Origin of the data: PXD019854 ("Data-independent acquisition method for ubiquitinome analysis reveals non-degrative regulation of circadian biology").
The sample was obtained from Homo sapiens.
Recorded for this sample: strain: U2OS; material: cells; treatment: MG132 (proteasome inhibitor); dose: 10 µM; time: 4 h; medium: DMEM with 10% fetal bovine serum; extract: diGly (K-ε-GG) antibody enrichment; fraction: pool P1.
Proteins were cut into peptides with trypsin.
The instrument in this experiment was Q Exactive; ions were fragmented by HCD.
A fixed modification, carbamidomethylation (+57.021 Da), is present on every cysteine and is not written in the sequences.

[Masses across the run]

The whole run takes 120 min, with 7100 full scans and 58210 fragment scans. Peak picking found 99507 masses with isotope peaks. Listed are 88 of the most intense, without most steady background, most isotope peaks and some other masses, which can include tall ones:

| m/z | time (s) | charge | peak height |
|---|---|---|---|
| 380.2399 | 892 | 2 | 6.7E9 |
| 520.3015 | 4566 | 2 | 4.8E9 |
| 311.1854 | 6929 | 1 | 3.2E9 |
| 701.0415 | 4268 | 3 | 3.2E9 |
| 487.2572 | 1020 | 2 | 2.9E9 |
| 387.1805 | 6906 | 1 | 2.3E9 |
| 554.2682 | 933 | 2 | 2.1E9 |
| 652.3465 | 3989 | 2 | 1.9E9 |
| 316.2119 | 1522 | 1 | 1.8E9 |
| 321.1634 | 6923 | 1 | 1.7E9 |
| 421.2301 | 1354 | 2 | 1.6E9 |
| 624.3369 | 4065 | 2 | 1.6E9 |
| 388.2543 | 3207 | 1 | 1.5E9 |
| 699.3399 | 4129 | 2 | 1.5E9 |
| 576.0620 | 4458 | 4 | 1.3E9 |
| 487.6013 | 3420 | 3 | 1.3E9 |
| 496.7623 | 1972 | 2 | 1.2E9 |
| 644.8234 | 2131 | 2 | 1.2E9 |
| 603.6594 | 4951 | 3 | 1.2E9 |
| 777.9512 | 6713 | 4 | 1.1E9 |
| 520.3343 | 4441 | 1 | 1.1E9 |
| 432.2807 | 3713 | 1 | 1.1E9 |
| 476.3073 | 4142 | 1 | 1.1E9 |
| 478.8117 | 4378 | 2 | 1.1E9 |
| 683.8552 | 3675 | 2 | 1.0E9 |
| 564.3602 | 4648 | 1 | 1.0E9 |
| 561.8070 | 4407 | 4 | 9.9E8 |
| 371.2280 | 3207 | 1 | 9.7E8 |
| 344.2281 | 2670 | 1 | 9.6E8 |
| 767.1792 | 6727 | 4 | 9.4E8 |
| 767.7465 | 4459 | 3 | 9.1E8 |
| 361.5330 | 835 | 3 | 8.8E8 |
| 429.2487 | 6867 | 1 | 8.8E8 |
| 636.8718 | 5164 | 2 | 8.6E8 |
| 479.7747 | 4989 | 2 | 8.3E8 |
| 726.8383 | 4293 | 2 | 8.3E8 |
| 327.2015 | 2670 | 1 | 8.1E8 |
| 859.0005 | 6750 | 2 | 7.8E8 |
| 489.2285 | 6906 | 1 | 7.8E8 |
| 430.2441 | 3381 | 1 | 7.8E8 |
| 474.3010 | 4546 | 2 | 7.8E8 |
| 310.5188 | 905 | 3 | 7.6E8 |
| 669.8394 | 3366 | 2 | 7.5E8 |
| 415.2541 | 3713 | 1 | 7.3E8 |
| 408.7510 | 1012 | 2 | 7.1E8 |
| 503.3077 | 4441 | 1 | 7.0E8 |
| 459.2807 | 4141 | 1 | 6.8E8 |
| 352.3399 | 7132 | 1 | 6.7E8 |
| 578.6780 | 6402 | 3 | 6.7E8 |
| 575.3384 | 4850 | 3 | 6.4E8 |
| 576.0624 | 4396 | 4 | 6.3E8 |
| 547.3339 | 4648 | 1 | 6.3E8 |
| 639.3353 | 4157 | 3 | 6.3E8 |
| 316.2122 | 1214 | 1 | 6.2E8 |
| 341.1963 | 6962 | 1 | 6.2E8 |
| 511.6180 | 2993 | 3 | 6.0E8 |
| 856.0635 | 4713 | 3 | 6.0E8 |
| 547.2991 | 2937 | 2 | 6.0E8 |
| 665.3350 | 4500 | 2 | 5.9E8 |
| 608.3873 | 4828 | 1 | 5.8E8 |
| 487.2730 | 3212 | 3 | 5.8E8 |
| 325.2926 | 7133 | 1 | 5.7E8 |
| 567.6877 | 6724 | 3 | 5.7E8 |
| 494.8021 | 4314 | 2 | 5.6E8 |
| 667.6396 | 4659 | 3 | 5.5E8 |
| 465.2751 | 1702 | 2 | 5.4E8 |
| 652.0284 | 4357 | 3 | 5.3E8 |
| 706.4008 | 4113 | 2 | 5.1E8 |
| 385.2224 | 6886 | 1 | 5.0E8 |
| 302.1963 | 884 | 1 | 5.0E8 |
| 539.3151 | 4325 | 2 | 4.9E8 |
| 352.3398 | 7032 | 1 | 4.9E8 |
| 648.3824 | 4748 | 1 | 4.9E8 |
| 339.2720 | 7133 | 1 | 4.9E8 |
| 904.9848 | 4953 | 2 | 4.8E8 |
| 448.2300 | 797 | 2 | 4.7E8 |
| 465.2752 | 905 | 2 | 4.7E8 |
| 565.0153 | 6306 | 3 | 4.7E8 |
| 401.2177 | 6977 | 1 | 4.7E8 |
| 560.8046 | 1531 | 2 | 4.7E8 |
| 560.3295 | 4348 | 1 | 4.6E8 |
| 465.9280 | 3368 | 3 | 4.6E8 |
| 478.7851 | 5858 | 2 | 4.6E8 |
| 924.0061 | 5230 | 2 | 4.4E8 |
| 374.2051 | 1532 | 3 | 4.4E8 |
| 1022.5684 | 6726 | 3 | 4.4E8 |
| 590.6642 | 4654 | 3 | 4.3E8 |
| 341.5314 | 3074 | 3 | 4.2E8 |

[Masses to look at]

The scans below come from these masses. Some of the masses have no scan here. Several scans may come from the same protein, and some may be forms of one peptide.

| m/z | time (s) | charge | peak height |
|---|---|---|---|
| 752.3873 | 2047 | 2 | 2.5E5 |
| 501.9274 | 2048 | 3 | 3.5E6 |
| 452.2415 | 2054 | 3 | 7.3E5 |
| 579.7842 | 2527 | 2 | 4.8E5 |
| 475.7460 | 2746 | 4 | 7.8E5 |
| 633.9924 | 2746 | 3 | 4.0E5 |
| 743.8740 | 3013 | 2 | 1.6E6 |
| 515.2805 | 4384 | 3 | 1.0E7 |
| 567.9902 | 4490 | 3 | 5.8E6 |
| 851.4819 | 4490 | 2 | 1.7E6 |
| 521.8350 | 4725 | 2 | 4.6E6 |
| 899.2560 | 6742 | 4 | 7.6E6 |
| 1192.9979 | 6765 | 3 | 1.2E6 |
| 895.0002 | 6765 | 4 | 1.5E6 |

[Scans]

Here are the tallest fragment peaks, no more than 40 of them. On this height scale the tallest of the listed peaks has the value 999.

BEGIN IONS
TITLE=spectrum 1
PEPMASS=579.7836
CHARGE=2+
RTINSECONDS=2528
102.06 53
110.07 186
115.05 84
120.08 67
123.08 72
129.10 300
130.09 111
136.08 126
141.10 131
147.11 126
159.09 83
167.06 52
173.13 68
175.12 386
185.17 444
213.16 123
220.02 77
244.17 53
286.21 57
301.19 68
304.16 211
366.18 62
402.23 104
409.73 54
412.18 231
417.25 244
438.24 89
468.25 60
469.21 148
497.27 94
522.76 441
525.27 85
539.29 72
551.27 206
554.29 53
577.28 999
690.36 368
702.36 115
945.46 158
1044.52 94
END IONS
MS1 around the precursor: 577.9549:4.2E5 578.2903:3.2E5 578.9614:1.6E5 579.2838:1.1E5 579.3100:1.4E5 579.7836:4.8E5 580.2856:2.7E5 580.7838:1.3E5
Assignments: [(175.12, "y1"), (304.16, "y2"), (417.25, "y3"), (577.28, "y4"), (690.36, "y5"), (469.21, "b3"), (102.06, "imm. E")]
Best match: (pyro)-QDK(gg)ICLER (99%)
Likely interfering peptide: IVGWYHTGPK [z=2] - y1 147.11, b2 213.16, y2 244.17, y3 301.19, y4 402.23, y5 539.29, y6 702.36, y8 945.46

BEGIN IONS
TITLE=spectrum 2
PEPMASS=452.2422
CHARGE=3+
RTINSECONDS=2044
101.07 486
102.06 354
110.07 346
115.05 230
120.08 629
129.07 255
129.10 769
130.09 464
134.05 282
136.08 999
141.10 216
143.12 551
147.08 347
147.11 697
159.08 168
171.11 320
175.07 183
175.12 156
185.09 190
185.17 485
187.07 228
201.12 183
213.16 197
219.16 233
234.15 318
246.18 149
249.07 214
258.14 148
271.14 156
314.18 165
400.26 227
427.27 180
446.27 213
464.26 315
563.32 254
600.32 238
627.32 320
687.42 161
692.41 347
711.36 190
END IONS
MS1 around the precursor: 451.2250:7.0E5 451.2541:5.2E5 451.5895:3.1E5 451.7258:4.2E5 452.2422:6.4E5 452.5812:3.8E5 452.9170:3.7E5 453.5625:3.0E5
Assignments: [(147.11, "y1"), (246.18, "y2"), (464.26, "y4"), (627.32, "y5"), (314.18, "b2"), (427.27, "b3"), (129.10, "y1-H2O"), (130.09, "y1-NH3"), (400.26, "y4-CH4SO"), (563.32, "y5-CH4SO"), (102.06, "imm. E"), (136.08, "imm. Y")]
Best match: K(gg)AIETAYAM(ox)VK (99%)

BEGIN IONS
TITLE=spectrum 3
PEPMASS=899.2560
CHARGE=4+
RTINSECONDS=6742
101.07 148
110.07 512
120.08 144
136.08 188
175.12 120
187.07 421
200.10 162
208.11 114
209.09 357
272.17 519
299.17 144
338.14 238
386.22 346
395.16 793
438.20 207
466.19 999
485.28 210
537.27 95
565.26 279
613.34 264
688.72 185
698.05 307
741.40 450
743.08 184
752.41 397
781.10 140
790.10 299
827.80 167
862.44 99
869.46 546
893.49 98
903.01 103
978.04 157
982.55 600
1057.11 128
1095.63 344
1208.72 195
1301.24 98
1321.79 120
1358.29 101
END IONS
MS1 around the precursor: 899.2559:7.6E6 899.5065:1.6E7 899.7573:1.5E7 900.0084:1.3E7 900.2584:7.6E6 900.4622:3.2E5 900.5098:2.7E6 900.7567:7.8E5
Assignments: [(175.12, "y1"), (272.17, "y2"), (386.22, "y3"), (485.28, "y4"), (613.34, "y5"), (741.40, "y6"), (869.46, "y7"), (982.55, "y8"), (1095.63, "y9"), (1208.72, "y10"), (1321.79, "y11"), (1057.11, "y18(2+)"), (1301.24, "y22(2+)"), (208.11, "b2-H2O"), (209.09, "b2-NH3"), (338.14, "b3-NH3"), (395.16, "b4-NH3"), (466.19, "b5-NH3"), (565.26, "b6-NH3"), (862.44, "b9-H2O"), (893.49, "b17-NH3(2+)"), (978.04, "b19-H2O(2+)"), (101.07, "a1"), (187.07, "internal-EG"), (200.10, "internal-AQ"), (299.17, "internal-VAQ"), (110.07, "imm. H"), (120.08, "imm. F"), (136.08, "imm. Y")]
Best match: QPEGAVVAQLFEVIHLALGHYLLILQQQVNPR (90%)

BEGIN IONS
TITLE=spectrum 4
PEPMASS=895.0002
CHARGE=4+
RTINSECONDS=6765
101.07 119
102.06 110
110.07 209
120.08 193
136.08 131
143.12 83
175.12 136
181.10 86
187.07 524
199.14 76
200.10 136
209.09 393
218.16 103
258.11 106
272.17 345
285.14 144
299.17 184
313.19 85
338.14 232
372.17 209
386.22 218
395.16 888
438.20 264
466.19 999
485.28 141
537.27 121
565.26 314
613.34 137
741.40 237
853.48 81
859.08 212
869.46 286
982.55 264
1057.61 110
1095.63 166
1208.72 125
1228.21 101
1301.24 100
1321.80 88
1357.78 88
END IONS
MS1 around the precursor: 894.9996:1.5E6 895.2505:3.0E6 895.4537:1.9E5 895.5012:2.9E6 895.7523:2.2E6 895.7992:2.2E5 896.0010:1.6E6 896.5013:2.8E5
Against scan 3, the neutral mass is about 17.02 Da lighter. Recurring here: that scan's y5, y6, y7, y8, y9, y10, y11 and y22(2+).
Assignments: [(175.12, "y1"), (272.17, "y2"), (386.22, "y3"), (485.28, "y4"), (613.34, "y5"), (741.40, "y6"), (869.46, "y7"), (982.55, "y8"), (1095.63, "y9"), (1208.72, "y10"), (1321.80, "y11"), (1301.24, "y22(2+)"), (1357.78, "y23(2+)"), (209.09, "b2"), (338.14, "b3"), (395.16, "b4"), (466.19, "b5"), (565.26, "b6"), (181.10, "a2"), (438.20, "a5"), (537.27, "a6"), (187.07, "internal-EG"), (199.14, "internal-VV"), (200.10, "internal-AQ"), (258.11, "internal-EGA"), (299.17, "internal-VAQ"), (313.19, "internal-AQL"), (101.07, "imm. Q"), (102.06, "imm. E"), (110.07, "imm. H"), (120.08, "imm. F"), (136.08, "imm. Y")]
Best match: (pyro)-QPEGAVVAQLFEVIHLALGHYLLILQQQVNPR (99%)

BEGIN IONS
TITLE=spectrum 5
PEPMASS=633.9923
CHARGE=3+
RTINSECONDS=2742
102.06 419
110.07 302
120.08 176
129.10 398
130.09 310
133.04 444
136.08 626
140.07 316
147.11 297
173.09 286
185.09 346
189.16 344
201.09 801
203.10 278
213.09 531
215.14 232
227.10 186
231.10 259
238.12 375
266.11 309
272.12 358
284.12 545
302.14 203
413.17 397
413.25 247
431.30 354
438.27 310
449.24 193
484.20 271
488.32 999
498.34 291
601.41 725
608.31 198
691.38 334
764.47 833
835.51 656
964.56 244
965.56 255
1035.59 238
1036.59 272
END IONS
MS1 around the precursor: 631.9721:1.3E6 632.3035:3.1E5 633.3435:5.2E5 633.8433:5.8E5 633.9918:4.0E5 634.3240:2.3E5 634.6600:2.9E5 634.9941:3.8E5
Assignments: [(147.11, "y1"), (449.24, "y4"), (691.38, "y5"), (608.31, "b5"), (129.10, "y1-H2O"), (130.09, "y1-NH3"), (215.14, "a2"), (102.06, "imm. E"), (110.07, "imm. H"), (133.04, "imm. C(cam)")]
Best match: LEDHLLAGSCLK(gg)QSSK (90%)

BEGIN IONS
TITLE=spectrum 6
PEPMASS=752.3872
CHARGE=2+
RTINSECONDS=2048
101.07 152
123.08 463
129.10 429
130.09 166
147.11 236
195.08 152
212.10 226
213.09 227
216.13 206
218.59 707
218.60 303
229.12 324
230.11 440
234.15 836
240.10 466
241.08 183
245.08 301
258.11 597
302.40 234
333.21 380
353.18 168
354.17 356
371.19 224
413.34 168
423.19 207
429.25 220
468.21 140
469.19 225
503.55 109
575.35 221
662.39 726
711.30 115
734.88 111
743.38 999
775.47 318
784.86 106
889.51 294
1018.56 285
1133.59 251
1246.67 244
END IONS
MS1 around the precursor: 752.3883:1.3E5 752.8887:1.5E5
Assignments: [(147.11, "y1"), (234.15, "y2"), (333.21, "y3"), (575.35, "y4"), (662.39, "y5"), (775.47, "y6"), (889.51, "y7"), (1018.56, "y8"), (1133.59, "y9"), (1246.67, "y10"), (258.11, "b2"), (371.19, "b3"), (129.10, "y1-H2O"), (130.09, "y1-NH3"), (216.13, "y2-H2O"), (240.10, "b2-H2O"), (241.08, "b2-NH3"), (353.18, "b3-H2O"), (354.17, "b3-NH3"), (468.21, "b4-H2O"), (469.19, "b4-NH3"), (711.30, "b6-H2O"), (101.07, "a1"), (230.11, "a2"), (743.38, "parent-H2O(2+)"), (229.12, "internal-LD"), (245.08, "internal-DE"), (429.25, "internal-SK(gg)V")]
Best match: QELDENISK(gg)VSK (99%)

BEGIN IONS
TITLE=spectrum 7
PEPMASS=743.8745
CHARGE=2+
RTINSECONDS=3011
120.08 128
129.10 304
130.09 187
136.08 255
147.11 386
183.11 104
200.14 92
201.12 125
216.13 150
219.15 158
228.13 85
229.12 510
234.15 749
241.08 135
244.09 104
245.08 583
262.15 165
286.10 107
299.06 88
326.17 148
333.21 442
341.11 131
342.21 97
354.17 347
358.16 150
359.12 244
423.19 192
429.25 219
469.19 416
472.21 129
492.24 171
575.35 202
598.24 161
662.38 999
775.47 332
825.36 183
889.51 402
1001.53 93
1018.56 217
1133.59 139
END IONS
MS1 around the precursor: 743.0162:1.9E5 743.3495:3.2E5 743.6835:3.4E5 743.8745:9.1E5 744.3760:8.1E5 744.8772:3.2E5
Compared with scan 6, the neutral mass is about 17.03 Da lighter. Shared peaks include scan 6's y2, y3, y4, y5, y6, y7, y8 and y9. Moved by the same mass: scan 6's b2 to 241.08, b3 to 354.17.
Assignments: [(147.11, "y1"), (234.15, "y2"), (333.21, "y3"), (575.35, "y4"), (662.38, "y5"), (775.47, "y6"), (889.51, "y7"), (1018.56, "y8"), (1133.59, "y9"), (241.08, "b2"), (354.17, "b3"), (469.19, "b4"), (598.24, "b5"), (825.36, "b7"), (129.10, "y1-H2O"), (130.09, "y1-NH3"), (216.13, "y2-H2O"), (1001.53, "y8-NH3"), (326.17, "a3"), (183.11, "internal-IS-H2O"), (200.14, "internal-NI-CO"), (201.12, "internal-IS"), (228.13, "internal-NI"), (229.12, "internal-LD"), (244.09, "internal-EN"), (245.08, "internal-DE"), (341.11, "internal-DEN-H2O"), (342.21, "internal-K(gg)V"), (358.16, "internal-ELD"), (359.12, "internal-DEN"), (429.25, "internal-SK(gg)V"), (472.21, "internal-LDEN")]
Best match: (pyro)-QELDENISK(gg)VSK (99%)

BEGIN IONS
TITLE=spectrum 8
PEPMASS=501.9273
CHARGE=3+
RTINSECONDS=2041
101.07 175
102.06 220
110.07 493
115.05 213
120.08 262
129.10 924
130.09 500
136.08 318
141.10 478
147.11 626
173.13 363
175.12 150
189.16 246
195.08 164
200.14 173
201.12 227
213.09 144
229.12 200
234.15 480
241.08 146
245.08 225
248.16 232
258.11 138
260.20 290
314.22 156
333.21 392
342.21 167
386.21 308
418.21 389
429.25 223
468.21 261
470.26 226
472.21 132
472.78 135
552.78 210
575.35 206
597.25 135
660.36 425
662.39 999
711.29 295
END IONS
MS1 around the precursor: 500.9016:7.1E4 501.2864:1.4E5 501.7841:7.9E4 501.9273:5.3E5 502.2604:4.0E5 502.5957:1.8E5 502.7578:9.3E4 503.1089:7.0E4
The same neutral mass as scan 6, in a different charge state and at about the same time. Recurring here: scan 6's b2, y1, y2, y3, y4 and y5.
Assignments: [(147.11, "y1"), (234.15, "y2"), (333.21, "y3"), (575.35, "y4"), (662.39, "y5"), (258.11, "b2"), (129.10, "y1-H2O"), (130.09, "y1-NH3"), (241.08, "b2-NH3"), (468.21, "b4-H2O"), (597.25, "b5-H2O"), (711.29, "b6-H2O"), (101.07, "a1"), (429.25, "internal-SK(gg)V"), (472.21, "internal-LDEN"), (102.06, "imm. E")]
Best match: QELDENISK(gg)VSK (99%)

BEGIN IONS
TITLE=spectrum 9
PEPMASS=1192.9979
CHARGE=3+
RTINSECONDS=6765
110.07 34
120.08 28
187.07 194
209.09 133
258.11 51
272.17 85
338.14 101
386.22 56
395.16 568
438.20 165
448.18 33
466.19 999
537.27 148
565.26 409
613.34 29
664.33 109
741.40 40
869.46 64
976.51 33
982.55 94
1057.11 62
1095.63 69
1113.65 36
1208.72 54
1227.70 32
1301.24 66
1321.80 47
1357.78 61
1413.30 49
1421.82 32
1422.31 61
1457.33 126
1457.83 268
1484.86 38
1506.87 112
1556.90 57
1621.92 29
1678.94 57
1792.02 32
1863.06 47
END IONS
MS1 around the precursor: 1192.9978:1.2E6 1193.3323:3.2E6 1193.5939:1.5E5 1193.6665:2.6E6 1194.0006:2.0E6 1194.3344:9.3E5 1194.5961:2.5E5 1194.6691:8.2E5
Same neutral mass as scan 4, at another charge and at about the same time. Recurring here: scan 4's y6, y7, y8, y9, y10, y11, y22(2+) and y23(2+).
Assignments: [(272.17, "y2"), (386.22, "y3"), (613.34, "y5"), (741.40, "y6"), (869.46, "y7"), (982.55, "y8"), (1095.63, "y9"), (1208.72, "y10"), (1321.80, "y11"), (1484.86, "y12"), (1621.92, "y13"), (1678.94, "y14"), (1792.02, "y15"), (1863.06, "y16"), (1057.11, "y18(2+)"), (1113.65, "y19(2+)"), (1227.70, "y21(2+)"), (1301.24, "y22(2+)"), (1357.78, "y23(2+)"), (1421.82, "y24(2+)"), (1457.33, "y25(2+)"), (1506.87, "y26(2+)"), (209.09, "b2"), (338.14, "b3"), (395.16, "b4"), (466.19, "b5"), (565.26, "b6"), (664.33, "b7"), (976.51, "b10"), (1413.30, "y24-NH3(2+)"), (448.18, "b5-H2O"), (438.20, "a5"), (537.27, "a6"), (187.07, "internal-EG"), (258.11, "internal-EGA"), (110.07, "imm. H"), (120.08, "imm. F"), (1422.31, "y24(2+) iso1"), (1457.83, "y25(2+) iso1")]
Best match: (pyro)-QPEGAVVAQLFEVIHLALGHYLLILQQQVNPR (99%)

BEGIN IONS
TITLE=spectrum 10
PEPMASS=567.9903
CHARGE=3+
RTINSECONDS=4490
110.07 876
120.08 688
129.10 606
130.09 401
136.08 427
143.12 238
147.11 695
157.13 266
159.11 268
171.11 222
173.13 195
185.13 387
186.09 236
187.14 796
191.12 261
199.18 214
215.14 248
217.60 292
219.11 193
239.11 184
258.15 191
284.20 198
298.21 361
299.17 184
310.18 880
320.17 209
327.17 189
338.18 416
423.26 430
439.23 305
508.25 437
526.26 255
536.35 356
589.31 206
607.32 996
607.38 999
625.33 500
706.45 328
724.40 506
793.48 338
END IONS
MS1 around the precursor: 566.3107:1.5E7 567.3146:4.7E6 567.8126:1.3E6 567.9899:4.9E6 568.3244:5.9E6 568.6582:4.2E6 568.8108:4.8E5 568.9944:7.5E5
Assignments: [(147.11, "y1"), (310.18, "y2"), (423.26, "y3"), (536.35, "y4"), (607.38, "y5"), (706.45, "y6"), (793.48, "y7"), (338.18, "b3"), (439.23, "b4"), (526.26, "b5"), (625.33, "b6"), (724.40, "b7"), (129.10, "y1-H2O"), (130.09, "y1-NH3"), (320.17, "b3-H2O"), (508.25, "b5-H2O"), (607.32, "b6-H2O"), (173.13, "a2"), (143.12, "internal-VA-CO"), (157.13, "internal-AL-CO"), (171.11, "internal-VA"), (185.13, "internal-AL"), (186.09, "internal-AN"), (239.11, "internal-HT"), (258.15, "internal-SVA"), (284.20, "internal-VAL"), (298.21, "internal-ALL"), (110.07, "imm. H"), (136.08, "imm. Y")]
Best match: SLHTSVVANSVALLYK (99%)

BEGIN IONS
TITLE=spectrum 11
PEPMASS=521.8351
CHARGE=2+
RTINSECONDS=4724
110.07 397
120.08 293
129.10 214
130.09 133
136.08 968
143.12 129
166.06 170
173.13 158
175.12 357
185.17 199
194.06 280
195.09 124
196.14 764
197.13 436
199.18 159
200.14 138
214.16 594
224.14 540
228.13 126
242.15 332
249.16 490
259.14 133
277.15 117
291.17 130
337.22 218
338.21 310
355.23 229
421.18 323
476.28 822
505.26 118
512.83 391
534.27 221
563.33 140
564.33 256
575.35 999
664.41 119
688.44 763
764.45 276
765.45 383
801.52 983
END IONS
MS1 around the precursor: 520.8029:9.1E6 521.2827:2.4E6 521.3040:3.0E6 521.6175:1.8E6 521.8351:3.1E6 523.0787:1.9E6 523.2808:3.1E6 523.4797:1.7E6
Assignments: [(175.12, "y1"), (476.28, "y4"), (575.35, "y5"), (688.44, "y6"), (801.52, "y7"), (242.15, "b2"), (355.23, "b3"), (259.14, "y2-NH3"), (224.14, "b2-H2O"), (337.22, "b3-H2O"), (338.21, "b3-NH3"), (214.16, "a2"), (512.83, "parent-H2O(2+)")]
Best match: QLLLVSLTR (99%)

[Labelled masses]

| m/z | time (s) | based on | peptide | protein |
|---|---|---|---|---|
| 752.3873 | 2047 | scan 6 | QELDENISK(gg)VSK | SETX |
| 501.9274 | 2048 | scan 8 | QELDENISK(gg)VSK | SETX |
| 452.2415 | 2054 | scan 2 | K(gg)AIETAYAM(ox)VK | SETX |
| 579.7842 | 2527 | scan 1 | (pyro)-QDK(gg)ICLER | SETX |
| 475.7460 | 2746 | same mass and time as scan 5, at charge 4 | LEDHLLAGSCLK(gg)QSSK | SETX |
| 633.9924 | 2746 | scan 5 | LEDHLLAGSCLK(gg)QSSK | SETX |
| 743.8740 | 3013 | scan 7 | (pyro)-QELDENISK(gg)VSK | SETX |
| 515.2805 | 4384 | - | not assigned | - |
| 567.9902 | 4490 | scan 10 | SLHTSVVANSVALLYK | URB2 |
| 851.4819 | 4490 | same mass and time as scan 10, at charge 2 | SLHTSVVANSVALLYK | URB2 |
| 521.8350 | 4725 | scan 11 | QLLLVSLTR | URB2 |
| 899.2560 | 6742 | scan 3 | QPEGAVVAQLFEVIHLALGHYLLILQQQVNPR | URB2 |
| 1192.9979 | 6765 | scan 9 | (pyro)-QPEGAVVAQLFEVIHLALGHYLLILQQQVNPR | URB2 |
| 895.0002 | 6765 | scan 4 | (pyro)-QPEGAVVAQLFEVIHLALGHYLLILQQQVNPR | URB2 |

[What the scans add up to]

- Scans 1, 2, 5, 6, 7 and 8: 4 peptides of Probable helicase senataxin (SETX, Q7Z333). These scans cover residues 679-694, 1036-1043, 1940-1950 and 2110-2121 of its 2677 residues.
- Scans 3, 4, 9, 10 and 11: 3 peptides of Unhealthy ribosome biogenesis protein 2 homolog (URB2, Q14146). These scans cover residues 160-191, 294-309 and 1054-1062 of its 1524 residues.